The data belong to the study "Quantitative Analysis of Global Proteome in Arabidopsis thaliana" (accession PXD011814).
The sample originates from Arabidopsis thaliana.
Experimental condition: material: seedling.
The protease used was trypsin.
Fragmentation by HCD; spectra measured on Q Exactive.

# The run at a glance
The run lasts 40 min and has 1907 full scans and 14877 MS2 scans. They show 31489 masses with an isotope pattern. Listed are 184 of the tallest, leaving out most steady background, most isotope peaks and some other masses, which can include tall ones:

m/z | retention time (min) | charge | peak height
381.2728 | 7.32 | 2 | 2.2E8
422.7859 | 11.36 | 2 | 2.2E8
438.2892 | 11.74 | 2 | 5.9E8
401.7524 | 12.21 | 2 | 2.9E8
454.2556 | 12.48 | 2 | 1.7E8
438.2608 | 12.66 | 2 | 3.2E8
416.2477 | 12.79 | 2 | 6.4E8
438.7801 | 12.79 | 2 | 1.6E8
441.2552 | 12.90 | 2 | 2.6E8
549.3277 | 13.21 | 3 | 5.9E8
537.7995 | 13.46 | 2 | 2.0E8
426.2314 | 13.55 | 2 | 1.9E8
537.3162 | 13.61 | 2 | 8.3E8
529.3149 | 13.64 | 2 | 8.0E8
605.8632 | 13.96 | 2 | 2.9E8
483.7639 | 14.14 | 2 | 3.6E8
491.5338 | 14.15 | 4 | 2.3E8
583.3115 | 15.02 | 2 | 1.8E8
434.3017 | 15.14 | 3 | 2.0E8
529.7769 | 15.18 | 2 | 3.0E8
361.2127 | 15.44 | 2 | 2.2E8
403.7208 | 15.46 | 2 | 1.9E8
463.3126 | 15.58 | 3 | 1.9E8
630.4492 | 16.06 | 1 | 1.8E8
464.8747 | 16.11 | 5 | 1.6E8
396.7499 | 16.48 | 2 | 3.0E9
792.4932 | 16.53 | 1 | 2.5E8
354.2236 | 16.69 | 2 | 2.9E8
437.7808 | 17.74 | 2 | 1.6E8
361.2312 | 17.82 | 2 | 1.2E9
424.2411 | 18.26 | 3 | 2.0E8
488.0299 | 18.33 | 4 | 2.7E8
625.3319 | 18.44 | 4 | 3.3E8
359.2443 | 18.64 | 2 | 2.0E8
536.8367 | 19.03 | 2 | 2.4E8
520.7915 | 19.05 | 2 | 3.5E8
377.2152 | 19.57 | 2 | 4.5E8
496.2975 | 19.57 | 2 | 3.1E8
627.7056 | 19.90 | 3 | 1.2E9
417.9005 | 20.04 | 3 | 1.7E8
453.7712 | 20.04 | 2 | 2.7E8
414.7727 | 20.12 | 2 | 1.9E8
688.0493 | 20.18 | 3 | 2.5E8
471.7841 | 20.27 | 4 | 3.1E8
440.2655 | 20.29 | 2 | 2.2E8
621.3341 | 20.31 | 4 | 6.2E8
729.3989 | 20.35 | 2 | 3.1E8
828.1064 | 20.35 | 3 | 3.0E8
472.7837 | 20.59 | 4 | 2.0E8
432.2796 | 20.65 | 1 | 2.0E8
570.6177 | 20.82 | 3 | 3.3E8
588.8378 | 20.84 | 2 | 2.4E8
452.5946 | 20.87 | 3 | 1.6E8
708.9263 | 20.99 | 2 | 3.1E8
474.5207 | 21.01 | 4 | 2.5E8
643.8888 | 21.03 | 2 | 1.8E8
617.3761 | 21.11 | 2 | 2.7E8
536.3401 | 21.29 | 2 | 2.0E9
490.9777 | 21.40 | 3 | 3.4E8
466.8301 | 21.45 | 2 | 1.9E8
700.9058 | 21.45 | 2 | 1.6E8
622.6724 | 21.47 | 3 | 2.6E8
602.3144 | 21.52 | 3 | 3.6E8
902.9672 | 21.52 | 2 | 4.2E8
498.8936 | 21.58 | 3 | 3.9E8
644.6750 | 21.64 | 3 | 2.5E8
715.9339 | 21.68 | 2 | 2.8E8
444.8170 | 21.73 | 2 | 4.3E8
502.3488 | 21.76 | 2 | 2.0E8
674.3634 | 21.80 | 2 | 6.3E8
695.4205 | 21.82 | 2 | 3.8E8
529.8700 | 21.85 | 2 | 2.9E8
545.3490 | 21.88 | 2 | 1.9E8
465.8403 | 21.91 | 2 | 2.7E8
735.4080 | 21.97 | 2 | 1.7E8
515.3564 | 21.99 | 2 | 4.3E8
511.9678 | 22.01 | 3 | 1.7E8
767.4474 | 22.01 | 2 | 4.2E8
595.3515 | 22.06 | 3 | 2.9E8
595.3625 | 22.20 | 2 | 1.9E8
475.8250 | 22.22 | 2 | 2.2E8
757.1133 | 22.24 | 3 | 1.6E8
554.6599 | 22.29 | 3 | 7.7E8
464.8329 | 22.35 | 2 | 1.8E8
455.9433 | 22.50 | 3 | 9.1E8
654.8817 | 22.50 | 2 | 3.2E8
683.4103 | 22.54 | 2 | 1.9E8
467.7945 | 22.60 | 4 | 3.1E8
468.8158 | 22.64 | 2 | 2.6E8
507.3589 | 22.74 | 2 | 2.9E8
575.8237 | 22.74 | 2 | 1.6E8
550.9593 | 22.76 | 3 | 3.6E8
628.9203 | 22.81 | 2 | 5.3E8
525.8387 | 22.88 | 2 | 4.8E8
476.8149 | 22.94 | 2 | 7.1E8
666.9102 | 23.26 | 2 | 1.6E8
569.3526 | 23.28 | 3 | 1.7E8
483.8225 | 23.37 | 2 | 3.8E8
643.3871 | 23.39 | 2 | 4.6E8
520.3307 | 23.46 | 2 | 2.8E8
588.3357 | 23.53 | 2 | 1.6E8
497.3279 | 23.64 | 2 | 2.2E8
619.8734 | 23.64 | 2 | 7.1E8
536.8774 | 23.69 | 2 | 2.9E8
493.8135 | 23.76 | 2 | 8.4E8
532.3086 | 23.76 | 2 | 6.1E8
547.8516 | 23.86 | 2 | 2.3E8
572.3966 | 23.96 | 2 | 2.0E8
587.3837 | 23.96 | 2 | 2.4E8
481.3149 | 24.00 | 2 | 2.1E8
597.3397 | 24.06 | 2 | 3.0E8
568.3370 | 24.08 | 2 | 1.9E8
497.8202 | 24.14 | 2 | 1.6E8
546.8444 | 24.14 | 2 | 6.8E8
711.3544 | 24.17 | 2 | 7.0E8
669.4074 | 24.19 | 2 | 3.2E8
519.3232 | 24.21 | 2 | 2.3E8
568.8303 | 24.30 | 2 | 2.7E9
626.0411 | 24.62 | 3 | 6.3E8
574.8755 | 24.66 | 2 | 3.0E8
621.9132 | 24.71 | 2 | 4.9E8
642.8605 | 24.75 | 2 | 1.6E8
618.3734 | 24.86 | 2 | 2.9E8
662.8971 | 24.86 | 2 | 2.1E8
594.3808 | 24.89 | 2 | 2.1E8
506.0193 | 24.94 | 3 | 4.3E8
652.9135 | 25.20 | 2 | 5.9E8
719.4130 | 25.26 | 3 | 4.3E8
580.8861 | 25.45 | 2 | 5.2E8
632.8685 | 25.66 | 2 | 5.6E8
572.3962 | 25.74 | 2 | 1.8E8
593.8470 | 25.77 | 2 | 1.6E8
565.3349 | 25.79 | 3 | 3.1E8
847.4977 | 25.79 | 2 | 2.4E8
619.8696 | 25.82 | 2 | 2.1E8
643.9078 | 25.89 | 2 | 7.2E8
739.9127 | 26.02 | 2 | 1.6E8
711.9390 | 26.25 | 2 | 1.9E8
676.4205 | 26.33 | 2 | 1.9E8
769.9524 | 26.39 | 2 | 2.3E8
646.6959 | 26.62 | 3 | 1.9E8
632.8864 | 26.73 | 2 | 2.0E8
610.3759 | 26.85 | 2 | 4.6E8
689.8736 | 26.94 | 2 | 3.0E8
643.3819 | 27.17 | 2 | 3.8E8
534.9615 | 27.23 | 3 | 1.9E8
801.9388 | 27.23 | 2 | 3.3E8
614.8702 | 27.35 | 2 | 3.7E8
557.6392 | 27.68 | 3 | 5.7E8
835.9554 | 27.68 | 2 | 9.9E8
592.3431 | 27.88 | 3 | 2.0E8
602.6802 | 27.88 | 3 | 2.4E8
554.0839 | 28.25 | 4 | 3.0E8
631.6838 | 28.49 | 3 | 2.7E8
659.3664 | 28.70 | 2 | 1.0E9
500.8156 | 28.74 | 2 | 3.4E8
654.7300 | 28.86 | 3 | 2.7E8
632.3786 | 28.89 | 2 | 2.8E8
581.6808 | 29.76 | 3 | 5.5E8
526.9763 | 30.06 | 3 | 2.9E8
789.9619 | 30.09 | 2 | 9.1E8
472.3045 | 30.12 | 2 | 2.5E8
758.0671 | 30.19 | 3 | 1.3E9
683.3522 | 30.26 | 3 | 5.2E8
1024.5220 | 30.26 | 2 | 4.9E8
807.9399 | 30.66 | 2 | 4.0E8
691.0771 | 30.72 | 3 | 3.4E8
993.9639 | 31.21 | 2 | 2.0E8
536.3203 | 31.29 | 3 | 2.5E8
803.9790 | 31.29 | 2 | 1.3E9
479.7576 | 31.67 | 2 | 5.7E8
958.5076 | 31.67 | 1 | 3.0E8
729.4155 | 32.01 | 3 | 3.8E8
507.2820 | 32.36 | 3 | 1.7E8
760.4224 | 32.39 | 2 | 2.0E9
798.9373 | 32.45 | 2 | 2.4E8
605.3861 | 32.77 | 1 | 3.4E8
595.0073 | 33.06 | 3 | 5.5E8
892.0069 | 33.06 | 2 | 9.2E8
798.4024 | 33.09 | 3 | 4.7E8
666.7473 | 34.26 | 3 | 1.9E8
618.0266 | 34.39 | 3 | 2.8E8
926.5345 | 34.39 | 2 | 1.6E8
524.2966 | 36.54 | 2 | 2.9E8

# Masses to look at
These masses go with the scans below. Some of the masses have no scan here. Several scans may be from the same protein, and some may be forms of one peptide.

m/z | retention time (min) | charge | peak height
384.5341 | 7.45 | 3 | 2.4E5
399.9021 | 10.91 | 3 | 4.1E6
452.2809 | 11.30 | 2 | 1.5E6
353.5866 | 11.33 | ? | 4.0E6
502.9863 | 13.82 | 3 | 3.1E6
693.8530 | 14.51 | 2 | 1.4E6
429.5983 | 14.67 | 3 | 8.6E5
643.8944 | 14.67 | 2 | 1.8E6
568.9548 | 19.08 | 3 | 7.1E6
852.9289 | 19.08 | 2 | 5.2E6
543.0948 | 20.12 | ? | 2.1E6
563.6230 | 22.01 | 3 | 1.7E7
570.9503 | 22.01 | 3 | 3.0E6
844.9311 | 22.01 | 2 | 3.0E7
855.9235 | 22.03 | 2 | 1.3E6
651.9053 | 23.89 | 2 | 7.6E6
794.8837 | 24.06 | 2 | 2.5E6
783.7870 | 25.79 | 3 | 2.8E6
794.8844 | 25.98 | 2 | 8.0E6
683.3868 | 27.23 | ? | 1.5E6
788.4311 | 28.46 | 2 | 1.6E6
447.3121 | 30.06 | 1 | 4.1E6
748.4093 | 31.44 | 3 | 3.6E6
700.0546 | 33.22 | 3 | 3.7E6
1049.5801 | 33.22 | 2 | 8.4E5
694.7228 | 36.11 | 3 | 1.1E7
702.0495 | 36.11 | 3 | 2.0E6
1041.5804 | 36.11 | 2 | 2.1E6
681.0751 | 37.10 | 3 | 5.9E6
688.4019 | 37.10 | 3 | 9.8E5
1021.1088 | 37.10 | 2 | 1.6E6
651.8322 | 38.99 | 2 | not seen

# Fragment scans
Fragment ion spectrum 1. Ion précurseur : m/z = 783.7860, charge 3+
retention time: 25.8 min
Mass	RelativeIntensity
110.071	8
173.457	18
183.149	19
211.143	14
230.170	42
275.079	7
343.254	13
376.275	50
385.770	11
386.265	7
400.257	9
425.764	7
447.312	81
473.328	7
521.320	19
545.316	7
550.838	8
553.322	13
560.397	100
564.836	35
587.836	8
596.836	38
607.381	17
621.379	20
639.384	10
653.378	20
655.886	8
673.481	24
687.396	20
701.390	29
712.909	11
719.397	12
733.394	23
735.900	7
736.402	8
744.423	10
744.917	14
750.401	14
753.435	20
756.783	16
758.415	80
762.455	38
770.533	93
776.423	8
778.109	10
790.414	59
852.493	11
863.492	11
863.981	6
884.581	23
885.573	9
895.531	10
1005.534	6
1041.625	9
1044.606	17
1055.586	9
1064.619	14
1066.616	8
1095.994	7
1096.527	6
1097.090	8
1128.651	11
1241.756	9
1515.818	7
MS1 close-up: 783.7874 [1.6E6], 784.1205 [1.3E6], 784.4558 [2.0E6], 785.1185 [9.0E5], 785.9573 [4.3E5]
Sequence: (+229.16)-M(+15.99)K(+229.16)ELESIC(+57.02)NPIIAK(+229.16)
Chance of being right: 99%
Other contenders: n/a
Interpreted peaks:
183.149	internal PI-CO
211.143	internal PI
230.170	cleaved tag
275.079	internal C(+57.02)N
376.275	y1
385.770	y5^2
447.312	y2
553.322	b5^2
560.397	y3
587.836	b6-H2O^2
596.836	b6^2
653.378	b7^2
673.481	y4
733.394	b8^2
762.455	p-CH4SO^3
770.533	y5
778.109	p-NH3^3
790.414	b9^2
884.581	y6
1044.606	y7
1241.756	b7-CH4SO
1515.818	b9-CH4SO

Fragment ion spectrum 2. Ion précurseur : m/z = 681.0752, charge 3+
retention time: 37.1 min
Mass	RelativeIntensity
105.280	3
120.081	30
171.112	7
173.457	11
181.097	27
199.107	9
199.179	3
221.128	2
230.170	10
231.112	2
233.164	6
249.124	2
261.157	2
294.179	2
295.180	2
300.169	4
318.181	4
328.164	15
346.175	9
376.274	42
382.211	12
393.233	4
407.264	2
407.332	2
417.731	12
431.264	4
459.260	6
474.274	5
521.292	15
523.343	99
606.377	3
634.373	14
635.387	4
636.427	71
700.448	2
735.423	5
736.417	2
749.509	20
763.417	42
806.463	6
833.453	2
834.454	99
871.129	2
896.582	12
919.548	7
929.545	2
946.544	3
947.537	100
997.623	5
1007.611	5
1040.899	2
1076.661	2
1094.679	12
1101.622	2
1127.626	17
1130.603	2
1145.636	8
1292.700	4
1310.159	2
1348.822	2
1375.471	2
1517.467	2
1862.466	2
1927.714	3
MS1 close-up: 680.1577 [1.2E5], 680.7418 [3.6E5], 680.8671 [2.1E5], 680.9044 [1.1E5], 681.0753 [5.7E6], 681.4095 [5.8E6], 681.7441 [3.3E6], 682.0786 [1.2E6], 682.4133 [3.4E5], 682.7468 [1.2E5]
Sequence: (+229.16)-YQIEALPTFILFK(+229.16)
Chance of being right: 99%
Other contenders: n/a
Interpreted peaks:
120.081	Imm-F
171.112	internal PT-CO
181.097	internal PT-H2O
199.107	internal PT
221.128	internal TF-CO
230.170	cleaved tag
231.112	internal TF-H2O
233.164	internal FI-CO
249.124	internal TF
261.157	internal FI
328.164	internal PTF-H2O
346.175	internal PTF
376.274	y1
393.233	b1
459.260	internal LPTF
521.292	b2
523.343	y2
606.377	a3
634.373	b3
636.427	y3
735.423	a4
749.509	y4
763.417	b4
806.463	a5
834.454	b5
896.582	y5
919.548	a6
947.537	b6
997.623	y6
1076.661	y7-H2O
1094.679	y7
1127.626	b8-H2O
1145.636	b8
1292.700	b9

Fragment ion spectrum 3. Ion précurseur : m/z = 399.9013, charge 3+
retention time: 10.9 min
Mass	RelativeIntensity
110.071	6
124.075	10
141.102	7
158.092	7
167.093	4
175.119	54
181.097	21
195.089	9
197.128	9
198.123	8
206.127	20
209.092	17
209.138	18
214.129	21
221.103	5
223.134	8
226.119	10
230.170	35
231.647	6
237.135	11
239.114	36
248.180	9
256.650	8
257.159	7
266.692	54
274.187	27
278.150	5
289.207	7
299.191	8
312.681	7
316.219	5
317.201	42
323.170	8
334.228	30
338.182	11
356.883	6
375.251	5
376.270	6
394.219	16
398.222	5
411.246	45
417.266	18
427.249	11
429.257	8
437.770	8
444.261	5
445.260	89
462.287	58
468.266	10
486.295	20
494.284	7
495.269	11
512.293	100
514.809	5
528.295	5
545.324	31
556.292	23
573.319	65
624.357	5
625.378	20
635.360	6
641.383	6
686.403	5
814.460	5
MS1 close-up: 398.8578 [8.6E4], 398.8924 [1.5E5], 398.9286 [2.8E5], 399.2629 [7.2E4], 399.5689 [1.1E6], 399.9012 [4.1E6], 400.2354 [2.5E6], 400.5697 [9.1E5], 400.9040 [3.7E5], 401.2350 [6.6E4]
Sequence: (+229.16)-SQQITHVR
Chance of being right: 99%
Other contenders: n/a
Interpreted peaks:
110.071	Imm-H
158.092	y1-NH3
175.119	y1
206.127	y3^2
209.138	internal HV-CO
221.103	internal TH-H2O
230.170	cleaved tag
237.135	internal HV
239.114	internal TH
256.650	y4^2
257.159	y2-NH3
274.187	y2
289.207	a1
317.201	b1
338.182	internal THV
411.246	y3
417.266	a2
427.249	b2-H2O
445.260	b2
494.284	y4-H2O
495.269	y4-NH3
512.293	y4
545.324	a3
556.292	b3-NH3
573.319	b3
625.378	y5
686.403	b4

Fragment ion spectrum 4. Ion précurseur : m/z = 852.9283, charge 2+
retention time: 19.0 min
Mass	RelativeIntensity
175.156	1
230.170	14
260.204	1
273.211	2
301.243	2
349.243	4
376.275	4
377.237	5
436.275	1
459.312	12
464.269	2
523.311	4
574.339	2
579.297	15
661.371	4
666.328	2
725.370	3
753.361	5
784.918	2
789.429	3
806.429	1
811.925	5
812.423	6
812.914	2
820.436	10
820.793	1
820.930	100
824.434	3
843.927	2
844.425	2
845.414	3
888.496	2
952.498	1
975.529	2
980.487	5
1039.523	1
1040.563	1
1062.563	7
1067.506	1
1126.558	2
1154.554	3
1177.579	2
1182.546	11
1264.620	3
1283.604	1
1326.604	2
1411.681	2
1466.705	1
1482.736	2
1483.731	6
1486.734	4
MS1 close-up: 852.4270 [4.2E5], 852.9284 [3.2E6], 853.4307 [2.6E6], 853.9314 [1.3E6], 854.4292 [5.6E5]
Sequence: (+229.16)-FSDSSVQSDM(+15.99)K(+229.16)
Chance of being right: 98%
Other contenders: n/a
Interpreted peaks:
230.170	cleaved tag
349.243	a1
376.275	y1
377.237	b1
436.275	a2
459.312	y2-CH4SO
464.269	b2
523.311	y2
574.339	y3-CH4SO
579.297	b3
661.371	y4-CH4SO
666.328	b4
725.370	y4
753.361	b5
789.429	y5-CH4SO
820.930	p-CH4SO^2
843.927	p-H2O^2
844.425	p-H2O^2 isotope
888.496	y6-CH4SO
952.498	y6
975.529	y7-CH4SO
980.487	b7
1039.523	y7
1062.563	y8-CH4SO
1126.558	y8
1154.554	a9
1182.546	b9
1264.620	y10-CH4SO

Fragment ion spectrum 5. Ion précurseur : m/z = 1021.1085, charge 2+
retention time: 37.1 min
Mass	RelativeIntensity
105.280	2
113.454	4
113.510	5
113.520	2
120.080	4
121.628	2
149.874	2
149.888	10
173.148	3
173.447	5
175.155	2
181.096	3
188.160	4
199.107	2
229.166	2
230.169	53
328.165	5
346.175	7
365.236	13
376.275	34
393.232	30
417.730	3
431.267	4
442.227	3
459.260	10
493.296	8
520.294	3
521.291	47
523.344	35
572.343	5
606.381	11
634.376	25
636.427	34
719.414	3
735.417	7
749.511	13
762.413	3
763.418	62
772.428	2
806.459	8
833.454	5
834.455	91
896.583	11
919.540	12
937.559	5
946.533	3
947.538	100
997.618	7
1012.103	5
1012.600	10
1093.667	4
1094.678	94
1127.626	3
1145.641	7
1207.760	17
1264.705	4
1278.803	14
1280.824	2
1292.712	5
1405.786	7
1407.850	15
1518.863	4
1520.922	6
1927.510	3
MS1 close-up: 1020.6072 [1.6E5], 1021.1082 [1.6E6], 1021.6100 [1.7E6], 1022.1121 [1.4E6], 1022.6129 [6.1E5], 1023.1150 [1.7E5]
The same neutral mass as scan 2, in a different charge state and at about the same time. The peaks in common include that scan's b9, y1, y2, y3, y4, y5, y6 and y7.
Sequence: (+229.16)-YQIEALPTFILFK(+229.16)
Chance of being right: 99%
Other contenders: n/a
Interpreted peaks:
120.080	Imm-F
181.096	internal PT-H2O
199.107	internal PT
230.169	cleaved tag
328.165	internal PTF-H2O
346.175	internal PTF
365.236	a1
376.275	y1
393.232	b1
442.227	internal QIEA
459.260	internal LPTF
493.296	a2
521.291	b2
523.344	y2
572.343	internal PTFIL
606.381	a3
634.376	b3
636.427	y3
719.414	internal PTFILF
735.417	a4
749.511	y4
763.418	b4
806.459	a5
834.455	b5
896.583	y5
919.540	a6
947.538	b6
997.618	y6
1012.103	p-H2O^2
1012.600	p-NH3^2
1094.678	y7
1127.626	b8-H2O
1145.641	b8
1207.760	y8
1264.705	a9
1278.803	y9
1292.712	b9
1405.786	b10
1407.850	y10
1518.863	b11
1520.922	y11

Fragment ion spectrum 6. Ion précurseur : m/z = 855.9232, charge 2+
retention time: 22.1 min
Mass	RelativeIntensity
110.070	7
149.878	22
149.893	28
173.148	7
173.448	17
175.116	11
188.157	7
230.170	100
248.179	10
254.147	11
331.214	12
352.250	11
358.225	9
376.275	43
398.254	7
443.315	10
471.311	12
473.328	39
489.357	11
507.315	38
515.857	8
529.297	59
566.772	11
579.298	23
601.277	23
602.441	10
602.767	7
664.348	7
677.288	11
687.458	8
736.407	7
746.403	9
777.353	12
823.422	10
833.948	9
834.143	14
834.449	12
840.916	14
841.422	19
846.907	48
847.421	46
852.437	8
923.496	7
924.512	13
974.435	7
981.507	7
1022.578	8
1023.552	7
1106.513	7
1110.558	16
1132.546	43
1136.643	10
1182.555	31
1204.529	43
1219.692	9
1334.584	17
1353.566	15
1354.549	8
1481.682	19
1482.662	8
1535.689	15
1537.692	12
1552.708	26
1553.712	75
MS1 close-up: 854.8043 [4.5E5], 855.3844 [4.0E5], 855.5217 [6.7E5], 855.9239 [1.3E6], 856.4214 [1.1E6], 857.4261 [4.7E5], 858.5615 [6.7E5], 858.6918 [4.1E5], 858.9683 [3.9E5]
Relative to scan 4, this peptide measures about 5.99 Da heavier. Recurring here: that scan's b3 and y1. Moved by the same mass: scan 4's y8 to 1132.546.
Sequence: (+229.16)-FSDSSVQSDMK(+229.16), carrying a sodium ion in place of a proton (+21.982 Da) at an undetermined site
Chance of being right: 90%
Other contenders: n/a
Interpreted peaks:
230.170	cleaved tag
376.275	y1
507.315	y2
566.772	y8^2
579.298	b3
846.907	p-H2O^2
852.437	b6
1132.546	y8
1204.529	b9

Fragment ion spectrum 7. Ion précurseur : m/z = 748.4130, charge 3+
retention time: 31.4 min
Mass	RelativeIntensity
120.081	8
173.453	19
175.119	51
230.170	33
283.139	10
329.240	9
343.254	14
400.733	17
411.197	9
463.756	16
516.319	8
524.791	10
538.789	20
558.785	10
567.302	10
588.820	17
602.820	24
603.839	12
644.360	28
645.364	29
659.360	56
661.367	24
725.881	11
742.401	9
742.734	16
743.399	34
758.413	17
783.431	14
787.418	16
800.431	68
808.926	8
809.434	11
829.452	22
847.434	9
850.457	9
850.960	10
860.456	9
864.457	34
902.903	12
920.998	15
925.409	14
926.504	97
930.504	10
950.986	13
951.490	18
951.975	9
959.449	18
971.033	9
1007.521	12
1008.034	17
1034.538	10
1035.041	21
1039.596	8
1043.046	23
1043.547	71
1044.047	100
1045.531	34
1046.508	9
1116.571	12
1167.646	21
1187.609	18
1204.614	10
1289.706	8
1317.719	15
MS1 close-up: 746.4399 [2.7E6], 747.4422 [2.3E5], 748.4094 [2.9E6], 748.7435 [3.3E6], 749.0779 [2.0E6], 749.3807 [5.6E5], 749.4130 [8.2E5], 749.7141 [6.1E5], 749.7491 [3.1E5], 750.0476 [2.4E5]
Sequence: (+229.16)-LWDRFEGALPANQLVER
Chance of being right: 90%
Other contenders: n/a
Interpreted peaks:
120.081	Imm-F
175.119	y1
230.170	cleaved tag
283.139	internal PAN
343.254	b1
400.733	b4^2
411.197	internal PANQ
463.756	y8^2
516.319	y4
538.789	b6^2
558.785	b7-NH3^2
567.302	b7^2
602.820	b8^2
644.360	b3
659.360	b9^2
742.401	p-H2O^3
742.734	p-NH3^3
743.399	b11^2
758.413	y6
783.431	b4-NH3
800.431	b12^2
829.452	y7
864.457	b13^2
920.998	b14^2
926.504	y8
930.504	b5-NH3
950.986	y16^2
951.490	y16^2 isotope
1039.596	y9
1116.571	b7-NH3
1167.646	y11
1187.609	b8-NH3
1317.719	b9

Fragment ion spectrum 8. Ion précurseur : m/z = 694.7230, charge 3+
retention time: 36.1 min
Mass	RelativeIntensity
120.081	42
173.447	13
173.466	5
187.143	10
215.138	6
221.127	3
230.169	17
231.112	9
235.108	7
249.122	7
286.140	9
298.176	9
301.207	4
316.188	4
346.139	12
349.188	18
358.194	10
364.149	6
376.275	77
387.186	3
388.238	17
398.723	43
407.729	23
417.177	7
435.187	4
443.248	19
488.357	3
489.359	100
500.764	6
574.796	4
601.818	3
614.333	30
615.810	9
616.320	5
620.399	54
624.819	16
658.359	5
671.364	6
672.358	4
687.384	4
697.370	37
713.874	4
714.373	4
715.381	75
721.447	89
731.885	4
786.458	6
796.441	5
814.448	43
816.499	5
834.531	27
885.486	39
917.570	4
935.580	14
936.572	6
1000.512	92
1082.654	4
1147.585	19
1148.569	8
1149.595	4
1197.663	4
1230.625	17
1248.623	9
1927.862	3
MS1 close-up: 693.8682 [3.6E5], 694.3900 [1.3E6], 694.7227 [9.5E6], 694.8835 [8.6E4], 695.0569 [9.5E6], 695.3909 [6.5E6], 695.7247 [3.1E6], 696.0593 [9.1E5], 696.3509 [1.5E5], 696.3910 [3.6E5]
Sequence: (+229.16)-ASPETVADFTLTMLK(+229.16)
Chance of being right: 99%
Other contenders: n/a
Interpreted peaks:
120.081	Imm-F
187.143	internal TL-CO
215.138	internal TL
221.127	internal FT-CO
230.169	cleaved tag
231.112	internal FT-H2O
249.122	internal FT
286.140	internal VAD
298.176	internal TLT-H2O
301.207	b1
316.188	internal TLT
346.139	internal DFT-H2O
364.149	internal DFT
376.275	y1
387.186	internal TVAD
388.238	b2
435.187	internal ADFT
489.359	y2
614.333	b4
620.399	y3
687.384	a5
697.370	b5-H2O
715.381	b5
721.447	y4
786.458	a6
796.441	b6-H2O
814.448	b6
834.531	y5
885.486	b7
917.570	y6-H2O
935.580	y6
1000.512	b8
1082.654	y7
1147.585	b9
1197.663	y8
1230.625	b10-H2O
1248.623	b10

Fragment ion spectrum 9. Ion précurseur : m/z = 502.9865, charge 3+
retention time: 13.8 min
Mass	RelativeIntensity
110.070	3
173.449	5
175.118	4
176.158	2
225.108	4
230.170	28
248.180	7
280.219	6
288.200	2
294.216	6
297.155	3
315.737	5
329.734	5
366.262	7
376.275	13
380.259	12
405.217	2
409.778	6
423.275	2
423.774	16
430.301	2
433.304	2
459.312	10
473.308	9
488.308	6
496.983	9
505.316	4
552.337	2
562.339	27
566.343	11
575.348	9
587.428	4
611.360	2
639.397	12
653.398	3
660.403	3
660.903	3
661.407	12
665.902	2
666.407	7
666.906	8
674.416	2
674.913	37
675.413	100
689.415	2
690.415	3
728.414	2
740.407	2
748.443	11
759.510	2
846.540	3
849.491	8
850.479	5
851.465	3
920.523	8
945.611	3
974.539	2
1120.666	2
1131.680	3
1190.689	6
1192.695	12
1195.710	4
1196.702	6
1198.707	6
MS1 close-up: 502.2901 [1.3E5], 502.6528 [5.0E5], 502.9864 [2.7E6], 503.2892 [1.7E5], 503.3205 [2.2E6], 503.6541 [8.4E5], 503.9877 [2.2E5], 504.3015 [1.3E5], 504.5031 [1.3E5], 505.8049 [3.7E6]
Sequence: (+229.16)-K(+229.16)ATSVGEK(+229.16)
Chance of being right: 99%
Other contenders: n/a
Interpreted peaks:
230.170	cleaved tag
294.216	b1^2
329.734	b2^2
376.275	y1
380.259	b3^2
423.774	b4^2
473.308	b5^2
496.983	p-H2O^3
505.316	y2
562.339	y3
566.343	b7^2
587.428	b1
661.407	y4
748.443	y5
759.510	b3
846.540	b4
849.491	y6
920.523	y7
945.611	b5
1131.680	b7

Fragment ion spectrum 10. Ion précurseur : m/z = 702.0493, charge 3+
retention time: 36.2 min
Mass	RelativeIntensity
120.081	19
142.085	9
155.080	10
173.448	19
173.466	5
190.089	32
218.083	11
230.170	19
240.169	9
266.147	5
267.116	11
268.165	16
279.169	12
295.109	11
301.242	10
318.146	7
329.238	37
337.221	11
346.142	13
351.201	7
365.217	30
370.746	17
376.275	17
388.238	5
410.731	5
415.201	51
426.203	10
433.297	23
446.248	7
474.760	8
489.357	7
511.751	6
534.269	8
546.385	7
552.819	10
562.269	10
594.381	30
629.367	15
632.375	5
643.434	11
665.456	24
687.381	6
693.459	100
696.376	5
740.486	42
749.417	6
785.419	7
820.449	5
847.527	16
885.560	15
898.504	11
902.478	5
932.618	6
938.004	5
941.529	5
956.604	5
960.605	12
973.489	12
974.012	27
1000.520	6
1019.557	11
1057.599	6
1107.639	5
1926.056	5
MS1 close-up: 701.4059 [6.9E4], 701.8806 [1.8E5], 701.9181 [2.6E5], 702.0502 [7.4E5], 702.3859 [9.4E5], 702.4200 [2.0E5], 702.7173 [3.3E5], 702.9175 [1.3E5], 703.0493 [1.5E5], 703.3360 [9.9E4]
Sequence: unidentified

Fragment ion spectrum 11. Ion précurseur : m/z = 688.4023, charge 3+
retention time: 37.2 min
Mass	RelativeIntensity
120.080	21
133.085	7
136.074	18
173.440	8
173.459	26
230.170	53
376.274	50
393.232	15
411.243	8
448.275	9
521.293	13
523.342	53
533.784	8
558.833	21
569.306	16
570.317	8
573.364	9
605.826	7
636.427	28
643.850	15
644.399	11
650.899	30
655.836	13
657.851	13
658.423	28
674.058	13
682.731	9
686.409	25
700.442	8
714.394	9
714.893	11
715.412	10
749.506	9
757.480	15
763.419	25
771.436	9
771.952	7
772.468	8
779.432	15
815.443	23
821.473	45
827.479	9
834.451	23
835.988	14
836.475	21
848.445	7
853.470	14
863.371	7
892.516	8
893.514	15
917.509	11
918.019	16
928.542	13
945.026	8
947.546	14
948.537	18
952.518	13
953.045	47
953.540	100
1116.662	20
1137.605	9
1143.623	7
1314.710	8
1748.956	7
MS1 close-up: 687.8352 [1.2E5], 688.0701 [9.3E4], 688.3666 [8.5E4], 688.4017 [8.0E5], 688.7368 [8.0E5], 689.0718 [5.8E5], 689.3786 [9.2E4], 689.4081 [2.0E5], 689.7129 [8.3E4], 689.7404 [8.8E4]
Sequence: not identified

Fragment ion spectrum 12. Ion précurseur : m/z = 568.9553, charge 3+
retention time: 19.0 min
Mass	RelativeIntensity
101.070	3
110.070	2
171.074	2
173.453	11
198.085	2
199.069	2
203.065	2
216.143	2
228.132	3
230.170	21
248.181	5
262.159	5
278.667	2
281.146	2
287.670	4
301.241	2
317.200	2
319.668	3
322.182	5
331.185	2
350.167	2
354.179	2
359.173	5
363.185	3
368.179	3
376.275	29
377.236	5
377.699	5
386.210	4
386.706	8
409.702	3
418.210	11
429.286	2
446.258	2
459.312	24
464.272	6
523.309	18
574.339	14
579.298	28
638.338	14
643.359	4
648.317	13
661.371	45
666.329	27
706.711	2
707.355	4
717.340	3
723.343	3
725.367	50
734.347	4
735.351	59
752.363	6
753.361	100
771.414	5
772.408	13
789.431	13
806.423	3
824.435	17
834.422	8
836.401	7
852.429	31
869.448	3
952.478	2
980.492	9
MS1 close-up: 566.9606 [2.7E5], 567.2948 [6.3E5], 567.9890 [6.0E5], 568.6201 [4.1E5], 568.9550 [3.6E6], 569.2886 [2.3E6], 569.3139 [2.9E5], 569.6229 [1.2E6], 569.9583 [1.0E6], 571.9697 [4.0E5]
The same neutral mass as scan 4, at another charge and at about the same time. Shared peaks include scan 4's b2, b3, b4, b5, b7, y1, y2 and y4.
Sequence: (+229.16)-FSDSSVQSDM(+15.99)K(+229.16)
Chance of being right: 99%
Other contenders: n/a
Interpreted peaks:
101.070	Imm-Q
203.065	internal SD
228.132	internal VQ
230.170	cleaved tag
262.159	y2^2
319.668	y3^2
354.179	y4-H2O^2
363.185	y4^2
376.275	y1
377.236	b1
418.210	y5-H2O^2
446.258	b2-H2O
459.312	y2-CH4SO
464.272	b2
523.309	y2
574.339	y3-CH4SO
579.298	b3
638.338	y3
648.317	b4-H2O
661.371	y4-CH4SO
666.329	b4
707.355	y4-H2O
725.367	y4
735.351	b5-H2O
753.361	b5
789.431	y5-CH4SO
824.435	a6
834.422	b6-H2O
836.401	y5-NH3
852.429	b6
980.492	b7

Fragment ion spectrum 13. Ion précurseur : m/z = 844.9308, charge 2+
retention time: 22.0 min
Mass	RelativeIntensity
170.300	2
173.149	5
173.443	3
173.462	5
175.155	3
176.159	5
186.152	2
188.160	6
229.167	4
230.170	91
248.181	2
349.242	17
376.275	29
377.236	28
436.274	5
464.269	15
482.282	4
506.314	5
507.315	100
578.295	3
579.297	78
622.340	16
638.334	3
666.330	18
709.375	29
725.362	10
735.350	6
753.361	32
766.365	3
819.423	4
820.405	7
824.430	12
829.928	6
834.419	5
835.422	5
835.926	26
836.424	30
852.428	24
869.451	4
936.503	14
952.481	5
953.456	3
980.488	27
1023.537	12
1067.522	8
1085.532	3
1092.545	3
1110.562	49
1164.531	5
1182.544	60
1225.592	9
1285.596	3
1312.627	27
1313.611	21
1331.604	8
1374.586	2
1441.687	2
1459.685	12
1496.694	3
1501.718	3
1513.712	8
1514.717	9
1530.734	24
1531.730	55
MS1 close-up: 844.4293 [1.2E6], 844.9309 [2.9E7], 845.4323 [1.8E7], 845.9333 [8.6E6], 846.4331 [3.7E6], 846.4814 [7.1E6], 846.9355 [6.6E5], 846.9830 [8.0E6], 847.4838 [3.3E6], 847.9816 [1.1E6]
Relative to scan 4, this peptide measures about 16.00 Da lighter. The peaks in common include scan 4's b1, b2, b3, b4, b5, b7, b9 and y1. Shifted by that mass: that scan's y2 to 507.315, y4 to 709.375, y6 to 936.503, y7 to 1023.537, y8 to 1110.562.
Sequence: (+229.16)-FSDSSVQSDMK(+229.16)
Chance of being right: 99%
Other contenders: n/a
Interpreted peaks:
230.170	cleaved tag
349.242	a1
376.275	y1
377.236	b1
436.274	a2
464.269	b2
507.315	y2
579.297	b3
622.340	y3
638.334	a4
666.330	b4
709.375	y4
725.362	a5
735.350	b5-H2O
753.361	b5
819.423	y5-H2O
820.405	y5-NH3
824.430	a6
834.419	b6-H2O
835.422	b6-H2O isotope
835.926	p-H2O^2
836.424	p-NH3^2
852.428	b6
936.503	y6
980.488	b7
1023.537	y7
1067.522	b8
1092.545	y8-H2O
1110.562	y8
1164.531	b9-H2O
1182.544	b9
1225.592	y9
1312.627	y10

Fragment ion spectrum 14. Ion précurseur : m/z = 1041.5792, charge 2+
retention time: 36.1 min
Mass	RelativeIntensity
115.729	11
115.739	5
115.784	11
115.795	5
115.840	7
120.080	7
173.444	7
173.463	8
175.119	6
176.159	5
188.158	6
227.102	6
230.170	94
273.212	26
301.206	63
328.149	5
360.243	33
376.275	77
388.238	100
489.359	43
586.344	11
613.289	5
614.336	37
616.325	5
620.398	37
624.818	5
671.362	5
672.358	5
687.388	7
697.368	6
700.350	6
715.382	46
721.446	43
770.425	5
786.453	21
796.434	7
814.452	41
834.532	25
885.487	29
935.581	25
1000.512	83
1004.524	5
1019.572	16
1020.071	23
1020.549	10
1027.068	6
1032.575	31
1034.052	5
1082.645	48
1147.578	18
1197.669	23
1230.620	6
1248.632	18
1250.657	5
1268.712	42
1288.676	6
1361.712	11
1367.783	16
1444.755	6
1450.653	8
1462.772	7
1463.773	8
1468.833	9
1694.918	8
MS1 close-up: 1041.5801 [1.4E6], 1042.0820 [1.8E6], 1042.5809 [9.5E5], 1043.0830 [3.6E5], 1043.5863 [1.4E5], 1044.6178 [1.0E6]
Same neutral mass as scan 8, at another charge and at about the same time. Recurring here: scan 8's y1, y2, y3, y4, y5, y6, y7 and y8.
Sequence: (+229.16)-ASPETVADFTLTMLK(+229.16)
Chance of being right: 99%
Other contenders: n/a
Interpreted peaks:
120.080	Imm-F
227.102	internal PE
230.170	cleaved tag
273.212	a1
301.206	b1
328.149	internal PET
360.243	a2
376.275	y1
388.238	b2
489.359	y2
614.336	b4
620.398	y3
687.388	a5
697.368	b5-H2O
715.382	b5
721.446	y4
786.453	a6
796.434	b6-H2O
814.452	b6
834.532	y5
885.487	b7
935.581	y6
1000.512	b8
1032.575	p-H2O^2
1082.645	y7
1147.578	b9
1197.669	y8
1230.620	b10-H2O
1248.632	b10
1268.712	y9
1361.712	b11
1367.783	y10
1444.755	b12-H2O
1462.772	b12
1463.773	b12 isotope
1468.833	y11
1694.918	y13

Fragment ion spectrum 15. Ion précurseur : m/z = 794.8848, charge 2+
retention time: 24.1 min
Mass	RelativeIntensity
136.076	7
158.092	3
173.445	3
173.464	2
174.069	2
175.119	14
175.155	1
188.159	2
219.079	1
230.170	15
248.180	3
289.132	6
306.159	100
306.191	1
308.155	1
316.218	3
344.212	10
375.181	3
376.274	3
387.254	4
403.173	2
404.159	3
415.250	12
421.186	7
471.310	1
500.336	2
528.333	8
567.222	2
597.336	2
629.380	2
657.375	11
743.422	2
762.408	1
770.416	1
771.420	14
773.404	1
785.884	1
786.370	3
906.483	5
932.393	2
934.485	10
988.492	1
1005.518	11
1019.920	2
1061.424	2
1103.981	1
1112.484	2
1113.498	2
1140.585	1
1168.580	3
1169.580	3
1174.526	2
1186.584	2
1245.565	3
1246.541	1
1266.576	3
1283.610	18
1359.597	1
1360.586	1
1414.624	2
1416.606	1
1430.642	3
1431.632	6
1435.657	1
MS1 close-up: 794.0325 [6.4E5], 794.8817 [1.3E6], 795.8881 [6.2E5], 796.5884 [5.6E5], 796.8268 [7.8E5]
Sequence: (+229.16)-NALENYAYN(+0.98)MR
Chance of being right: 99%
Other contenders: n/a
Interpreted peaks:
136.076	Imm-Y
158.092	y1-NH3
175.119	y1
230.170	cleaved tag
289.132	y2-NH3
306.159	y2
316.218	a1
344.212	b1
387.254	a2
403.173	y3-H2O
404.159	y3-NH3
415.250	b2
421.186	y3
500.336	a3
528.333	b3
567.222	y4-NH3
629.380	a4
657.375	b4
743.422	a5
771.420	b5
785.884	p-H2O^2
786.370	p-NH3^2
906.483	a6
932.393	y7
934.485	b6
988.492	b7-NH3
1005.518	b7
1061.424	y8
1140.585	a8
1168.580	b8
1169.580	b8 isotope
1174.526	y9
1245.565	y10
1266.576	b9-NH3
1283.610	b9

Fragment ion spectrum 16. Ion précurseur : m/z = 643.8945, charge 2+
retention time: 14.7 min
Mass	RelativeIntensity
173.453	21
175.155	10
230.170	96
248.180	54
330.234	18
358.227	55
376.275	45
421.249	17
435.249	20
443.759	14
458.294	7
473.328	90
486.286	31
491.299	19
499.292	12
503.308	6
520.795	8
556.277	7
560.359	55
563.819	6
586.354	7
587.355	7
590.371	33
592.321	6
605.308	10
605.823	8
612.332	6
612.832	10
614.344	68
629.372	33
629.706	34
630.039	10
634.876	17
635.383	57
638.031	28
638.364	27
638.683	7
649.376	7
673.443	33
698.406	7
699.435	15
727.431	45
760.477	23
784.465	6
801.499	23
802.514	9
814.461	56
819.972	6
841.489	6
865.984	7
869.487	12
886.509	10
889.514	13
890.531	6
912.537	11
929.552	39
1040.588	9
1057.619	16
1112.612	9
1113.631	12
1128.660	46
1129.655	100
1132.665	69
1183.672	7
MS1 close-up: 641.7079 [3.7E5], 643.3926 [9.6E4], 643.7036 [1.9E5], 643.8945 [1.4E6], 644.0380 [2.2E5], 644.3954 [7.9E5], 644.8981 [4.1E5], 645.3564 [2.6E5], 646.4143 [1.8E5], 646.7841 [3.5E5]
Sequence: (+229.16)-QQQISPK(+229.16)
Chance of being right: 99%
Other contenders: n/a
Interpreted peaks:
230.170	cleaved tag
330.234	a1
358.227	b1
376.275	y1
458.294	a2
473.328	y2
486.286	b2
560.359	y3
586.354	a3
614.344	b3
635.383	p-NH3^2
673.443	y4
699.435	a4
727.431	b4
801.499	y5
814.461	b5
912.537	y6-NH3
929.552	y6

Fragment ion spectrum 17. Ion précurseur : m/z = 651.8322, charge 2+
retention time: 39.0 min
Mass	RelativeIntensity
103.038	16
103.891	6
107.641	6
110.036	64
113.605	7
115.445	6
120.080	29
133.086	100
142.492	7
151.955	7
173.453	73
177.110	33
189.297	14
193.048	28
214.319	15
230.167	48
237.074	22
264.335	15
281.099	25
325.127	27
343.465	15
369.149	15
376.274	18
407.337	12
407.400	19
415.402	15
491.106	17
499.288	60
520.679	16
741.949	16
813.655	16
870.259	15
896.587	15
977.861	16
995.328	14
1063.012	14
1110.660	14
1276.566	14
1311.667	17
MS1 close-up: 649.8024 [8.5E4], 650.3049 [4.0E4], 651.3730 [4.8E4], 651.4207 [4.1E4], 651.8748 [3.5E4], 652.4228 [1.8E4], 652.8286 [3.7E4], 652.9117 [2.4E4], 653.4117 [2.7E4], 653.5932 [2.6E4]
Sequence: no reliable match

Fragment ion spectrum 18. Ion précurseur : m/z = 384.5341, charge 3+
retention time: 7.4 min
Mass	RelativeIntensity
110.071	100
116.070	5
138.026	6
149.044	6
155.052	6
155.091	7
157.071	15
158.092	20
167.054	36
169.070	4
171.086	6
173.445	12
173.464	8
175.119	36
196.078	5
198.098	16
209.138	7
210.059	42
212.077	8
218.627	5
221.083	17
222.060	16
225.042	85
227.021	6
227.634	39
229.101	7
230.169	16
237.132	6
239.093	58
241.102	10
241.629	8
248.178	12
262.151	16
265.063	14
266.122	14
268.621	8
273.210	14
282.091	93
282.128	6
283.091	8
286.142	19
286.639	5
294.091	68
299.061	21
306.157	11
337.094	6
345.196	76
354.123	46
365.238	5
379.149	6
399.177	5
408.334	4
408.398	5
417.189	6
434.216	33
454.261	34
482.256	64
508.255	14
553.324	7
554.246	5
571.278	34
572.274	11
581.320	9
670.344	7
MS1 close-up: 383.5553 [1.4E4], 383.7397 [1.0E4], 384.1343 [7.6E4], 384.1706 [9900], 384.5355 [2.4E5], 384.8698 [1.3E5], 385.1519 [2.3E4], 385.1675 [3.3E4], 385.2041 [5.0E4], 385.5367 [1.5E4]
Sequence: (+229.16)-DHVHQMR
Chance of being right: 80%
Other contenders: none of these, 20%
Interpreted peaks:
110.071	Imm-H
158.092	y1-NH3
175.119	y1
230.169	cleaved tag
241.629	b2^2
286.142	y4^2
306.157	y2
345.196	b1
417.189	y3-NH3
434.216	y3
454.261	a2
482.256	b2
553.324	a3
554.246	y4-NH3
571.278	y4
581.320	b3
670.344	y5

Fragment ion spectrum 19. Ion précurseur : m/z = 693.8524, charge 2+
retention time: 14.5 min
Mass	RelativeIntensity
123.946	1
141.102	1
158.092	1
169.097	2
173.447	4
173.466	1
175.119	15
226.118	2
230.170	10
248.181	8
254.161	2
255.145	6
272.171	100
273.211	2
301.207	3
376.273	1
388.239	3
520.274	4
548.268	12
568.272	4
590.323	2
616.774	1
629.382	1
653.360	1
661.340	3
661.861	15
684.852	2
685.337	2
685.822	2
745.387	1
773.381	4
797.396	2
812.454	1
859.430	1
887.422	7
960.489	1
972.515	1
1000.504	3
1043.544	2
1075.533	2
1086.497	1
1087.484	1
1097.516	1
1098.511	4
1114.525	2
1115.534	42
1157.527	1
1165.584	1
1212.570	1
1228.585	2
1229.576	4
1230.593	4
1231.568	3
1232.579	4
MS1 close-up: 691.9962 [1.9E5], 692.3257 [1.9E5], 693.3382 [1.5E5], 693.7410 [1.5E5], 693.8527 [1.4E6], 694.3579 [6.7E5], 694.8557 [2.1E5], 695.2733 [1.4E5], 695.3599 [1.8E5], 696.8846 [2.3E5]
Sequence: (+229.16)-ASC(+57.02)PQNIDPR
Chance of being right: 99%
Other contenders: n/a
Interpreted peaks:
158.092	y1-NH3
175.119	y1
226.118	internal PQ
230.170	cleaved tag
254.161	y2-H2O
255.145	y2-NH3
272.171	y2
273.211	a1
301.207	b1
388.239	b2
520.274	a3
548.268	b3
568.272	internal PQNID
684.852	p-H2O^2
685.337	p-NH3^2
745.387	a5
773.381	b5
859.430	a6
887.422	b6
972.515	a7
1000.504	b7
1086.497	y9
1097.516	b8-H2O
1098.511	b8-NH3
1115.534	b8

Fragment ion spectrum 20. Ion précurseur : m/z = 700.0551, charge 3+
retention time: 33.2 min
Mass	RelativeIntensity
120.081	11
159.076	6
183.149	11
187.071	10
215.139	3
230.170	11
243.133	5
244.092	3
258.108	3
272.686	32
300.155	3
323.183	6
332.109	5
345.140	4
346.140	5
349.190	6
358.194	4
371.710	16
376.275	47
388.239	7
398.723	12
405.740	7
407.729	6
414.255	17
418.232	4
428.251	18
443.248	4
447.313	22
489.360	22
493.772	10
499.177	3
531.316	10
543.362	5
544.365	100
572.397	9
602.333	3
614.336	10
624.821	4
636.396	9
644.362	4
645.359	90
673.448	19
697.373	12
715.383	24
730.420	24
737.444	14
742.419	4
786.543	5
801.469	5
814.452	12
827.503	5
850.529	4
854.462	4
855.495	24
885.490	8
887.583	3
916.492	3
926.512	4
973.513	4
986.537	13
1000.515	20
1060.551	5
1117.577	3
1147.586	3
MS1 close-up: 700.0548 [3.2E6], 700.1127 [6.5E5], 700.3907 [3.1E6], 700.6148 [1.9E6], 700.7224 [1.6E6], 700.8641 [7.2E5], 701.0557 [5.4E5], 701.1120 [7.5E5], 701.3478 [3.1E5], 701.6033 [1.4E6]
Against scan 8, this peptide measures about 16.00 Da heavier. The peaks in common include scan 8's b4, b5, b6, b7, b8, b9, y1 and y2. Shifted by that mass: scan 8's y3 to 636.396, y4 to 737.444, y5 to 850.529.
Sequence: (+229.16)-ASPETVADFTLTM(+15.99)LK(+229.16)
Chance of being right: 99%
Other contenders: n/a
Interpreted peaks:
120.081	Imm-F
230.170	cleaved tag
376.275	y1
388.239	b2
489.360	y2
572.397	y3-CH4SO
614.336	b4
636.396	y3
673.448	y4-CH4SO
697.373	b5-H2O
715.383	b5
737.444	y4
814.452	b6
850.529	y5
885.490	b7
887.583	y6-CH4SO
1000.515	b8
1147.586	b9

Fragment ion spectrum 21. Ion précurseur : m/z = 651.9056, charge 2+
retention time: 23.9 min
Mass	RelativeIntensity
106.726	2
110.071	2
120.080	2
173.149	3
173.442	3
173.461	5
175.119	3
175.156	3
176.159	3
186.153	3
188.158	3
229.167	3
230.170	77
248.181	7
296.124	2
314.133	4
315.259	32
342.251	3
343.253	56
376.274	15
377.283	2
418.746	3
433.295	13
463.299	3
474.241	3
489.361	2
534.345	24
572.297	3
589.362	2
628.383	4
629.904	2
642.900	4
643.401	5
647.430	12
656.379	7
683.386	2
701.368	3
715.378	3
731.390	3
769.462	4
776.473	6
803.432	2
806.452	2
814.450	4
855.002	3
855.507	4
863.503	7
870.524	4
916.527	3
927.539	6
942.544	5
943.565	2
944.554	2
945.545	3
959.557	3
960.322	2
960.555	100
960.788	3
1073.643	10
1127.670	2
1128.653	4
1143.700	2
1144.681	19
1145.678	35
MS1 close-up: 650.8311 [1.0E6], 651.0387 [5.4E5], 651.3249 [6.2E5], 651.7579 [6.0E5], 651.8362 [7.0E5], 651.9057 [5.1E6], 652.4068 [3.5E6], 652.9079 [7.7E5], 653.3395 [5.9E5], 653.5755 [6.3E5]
Sequence: (+229.16)-LPSEITGK(+229.16)
Chance of being right: 99%
Other contenders: n/a
Interpreted peaks:
230.170	cleaved tag
296.124	internal PSE-H2O
314.133	internal PSE
315.259	a1
343.253	b1
376.274	y1
433.295	y2
534.345	y3
628.383	a4
642.900	p-H2O^2
643.401	p-NH3^2
647.430	y4
656.379	b4
769.462	b5
776.473	y5
863.503	y6
870.524	b6
927.539	b7
942.544	y7-H2O
960.555	y7

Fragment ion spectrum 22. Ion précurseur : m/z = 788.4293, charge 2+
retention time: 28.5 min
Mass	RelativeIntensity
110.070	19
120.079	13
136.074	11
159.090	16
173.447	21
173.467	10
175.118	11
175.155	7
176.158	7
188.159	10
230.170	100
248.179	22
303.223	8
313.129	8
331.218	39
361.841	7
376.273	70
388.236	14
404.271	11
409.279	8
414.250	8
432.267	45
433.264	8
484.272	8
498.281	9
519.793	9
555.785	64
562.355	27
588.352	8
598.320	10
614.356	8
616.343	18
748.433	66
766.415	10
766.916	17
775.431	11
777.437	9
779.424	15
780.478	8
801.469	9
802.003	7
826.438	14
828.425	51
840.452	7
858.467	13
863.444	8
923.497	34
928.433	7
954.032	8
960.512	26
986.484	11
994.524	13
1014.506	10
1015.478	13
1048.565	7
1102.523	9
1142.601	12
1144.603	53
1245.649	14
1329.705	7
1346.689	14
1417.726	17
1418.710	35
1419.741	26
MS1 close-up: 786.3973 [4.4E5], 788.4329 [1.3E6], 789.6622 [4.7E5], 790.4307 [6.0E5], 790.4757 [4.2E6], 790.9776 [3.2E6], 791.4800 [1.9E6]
Sequence: (+229.16)-TTPSPDWWK(+229.16)
Chance of being right: 99%
Other contenders: n/a
Interpreted peaks:
159.090	Imm-W
230.170	cleaved tag
303.223	a1
331.218	b1
376.273	y1
404.271	a2
414.250	b2-H2O
432.267	b2
562.355	y2
588.352	a4
616.343	b4
748.433	y3
779.424	p-H2O^2
828.425	b6
960.512	y5
1014.506	b7
1144.603	y7
1245.649	y8

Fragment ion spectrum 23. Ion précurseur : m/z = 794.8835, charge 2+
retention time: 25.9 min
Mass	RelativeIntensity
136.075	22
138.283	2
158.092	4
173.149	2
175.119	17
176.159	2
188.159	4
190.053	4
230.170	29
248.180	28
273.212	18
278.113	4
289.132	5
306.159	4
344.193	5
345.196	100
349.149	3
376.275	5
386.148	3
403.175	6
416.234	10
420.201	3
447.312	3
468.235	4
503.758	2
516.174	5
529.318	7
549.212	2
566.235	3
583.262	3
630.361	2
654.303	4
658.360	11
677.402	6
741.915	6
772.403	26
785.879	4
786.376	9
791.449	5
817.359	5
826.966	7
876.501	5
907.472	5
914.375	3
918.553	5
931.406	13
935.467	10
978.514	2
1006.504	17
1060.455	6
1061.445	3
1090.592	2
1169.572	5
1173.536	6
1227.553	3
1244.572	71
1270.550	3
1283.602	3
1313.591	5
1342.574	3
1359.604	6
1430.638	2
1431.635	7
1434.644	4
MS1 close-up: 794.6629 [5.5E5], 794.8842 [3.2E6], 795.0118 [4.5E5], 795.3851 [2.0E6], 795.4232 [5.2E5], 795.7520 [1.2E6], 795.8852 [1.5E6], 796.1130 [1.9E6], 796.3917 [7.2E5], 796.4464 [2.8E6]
The same precursor as scan 15, but 2 min later. A modification may sit on another residue here, which would move the fragments between the two sites. The peaks in common include that scan's b9, y1 and y2.
Sequence: (+229.16)-N(+0.98)ALENYAYNMR
Chance of being right: 99%
Other contenders: n/a
Interpreted peaks:
136.075	Imm-Y
158.092	y1-NH3
175.119	y1
230.170	cleaved tag
278.113	internal NY
289.132	y2-NH3
306.159	y2
345.196	b1
349.149	internal NYA
403.175	y3-NH3
416.234	b2
420.201	y3
529.318	b3
566.235	y4-NH3
583.262	y4
630.361	a4
654.303	y5
658.360	b4
772.403	b5
785.879	p-H2O^2
786.376	p-NH3^2
817.359	y6
907.472	a6
914.375	y7-NH3
931.406	y7
935.467	b6
978.514	a7
1006.504	b7
1060.455	y8
1169.572	b8
1173.536	y9
1227.553	y10-NH3
1244.572	y10
1283.602	b9

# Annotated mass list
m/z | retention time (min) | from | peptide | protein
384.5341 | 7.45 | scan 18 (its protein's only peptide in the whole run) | (+229.16)-DHVHQMR (uncertain) | MPK3, if the peptide is right (rests on one peptide)
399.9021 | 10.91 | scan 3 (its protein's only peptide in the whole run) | (+229.16)-SQQITHVR | At3g13560 (rests on one peptide)
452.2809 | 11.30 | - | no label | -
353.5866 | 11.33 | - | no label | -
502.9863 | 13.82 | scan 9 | (+229.16)-K(+229.16)ATSVGEK(+229.16) | HSP70-1 (or a close relative)
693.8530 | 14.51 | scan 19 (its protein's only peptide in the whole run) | (+229.16)-ASC(+57.02)PQNIDPR | PER51 (rests on one peptide)
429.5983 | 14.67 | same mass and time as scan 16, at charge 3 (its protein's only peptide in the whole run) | (+229.16)-QQQISPK(+229.16) | Saposin B-type domain-containing protein (A0A5S9XX06) (rests on one peptide)
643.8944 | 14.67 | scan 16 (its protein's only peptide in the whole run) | (+229.16)-QQQISPK(+229.16) | Saposin B-type domain-containing protein (A0A5S9XX06) (rests on one peptide)
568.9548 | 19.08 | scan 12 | (+229.16)-FSDSSVQSDM(+15.99)K(+229.16) | HSP70-1
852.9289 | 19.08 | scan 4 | (+229.16)-FSDSSVQSDM(+15.99)K(+229.16) | HSP70-1
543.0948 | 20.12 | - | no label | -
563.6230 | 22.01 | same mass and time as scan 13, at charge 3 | (+229.16)-FSDSSVQSDMK(+229.16) | HSP70-1
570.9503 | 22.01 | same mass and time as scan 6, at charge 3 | (+229.16)-FSDSSVQSDMK(+229.16) + a sodium ion in place of a proton (+21.982 Da) (site open) | HSP70-1
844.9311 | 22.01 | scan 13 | (+229.16)-FSDSSVQSDMK(+229.16) | HSP70-1
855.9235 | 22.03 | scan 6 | (+229.16)-FSDSSVQSDMK(+229.16) and a sodium ion in place of a proton (+21.982 Da), position not fixed by the fragments | HSP70-1
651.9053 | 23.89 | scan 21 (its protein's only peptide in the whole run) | (+229.16)-LPSEITGK(+229.16) | NUP62 (rests on one peptide)
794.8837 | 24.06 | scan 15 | (+229.16)-NALENYAYN(+0.98)MR | HSP70-1 (or a close relative)
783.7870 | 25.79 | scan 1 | (+229.16)-M(+15.99)K(+229.16)ELESIC(+57.02)NPIIAK(+229.16) | HSP70-1 (or a close relative)
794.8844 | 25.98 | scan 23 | (+229.16)-N(+0.98)ALENYAYNMR | HSP70-1 (or a close relative)
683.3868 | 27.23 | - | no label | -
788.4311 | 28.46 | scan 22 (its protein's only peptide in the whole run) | (+229.16)-TTPSPDWWK(+229.16) | Endoglucanase (A0A7G2DYX9) (rests on one peptide)
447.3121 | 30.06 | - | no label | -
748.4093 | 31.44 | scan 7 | (+229.16)-LWDRFEGALPANQLVER | At1g43560
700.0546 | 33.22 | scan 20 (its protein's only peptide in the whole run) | (+229.16)-ASPETVADFTLTM(+15.99)LK(+229.16) | FBA3 (rests on one peptide)
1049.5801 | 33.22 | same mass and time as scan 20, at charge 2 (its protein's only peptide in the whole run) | (+229.16)-ASPETVADFTLTM(+15.99)LK(+229.16) | FBA3 (rests on one peptide)
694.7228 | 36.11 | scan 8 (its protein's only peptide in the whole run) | (+229.16)-ASPETVADFTLTMLK(+229.16) | FBA3 (rests on one peptide)
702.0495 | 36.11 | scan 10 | no label | -
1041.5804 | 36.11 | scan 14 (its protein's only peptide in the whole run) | (+229.16)-ASPETVADFTLTMLK(+229.16) | FBA3 (rests on one peptide)
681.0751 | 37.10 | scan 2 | (+229.16)-YQIEALPTFILFK(+229.16) | At1g43560
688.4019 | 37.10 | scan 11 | no label | -
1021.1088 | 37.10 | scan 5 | (+229.16)-YQIEALPTFILFK(+229.16) | At1g43560
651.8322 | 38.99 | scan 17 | no label | -

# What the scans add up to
- Scans 1, 4, 6, 9, 12, 13, 15 and 23: 4 peptides of Heat shock 70 kDa protein 1 (HSP70-1, P22953). These scans cover residues 81-91, 192-199, 546-556 and 602-615 of its 651 residues. 3 of the peptides could also come from a close relative.
- Scans 2, 5 and 7: 2 peptides of Thioredoxin Y2, chloroplastic (At1g43560, Q8L7S9). These scans cover residues 126-138 and 142-158 of its 167 residues.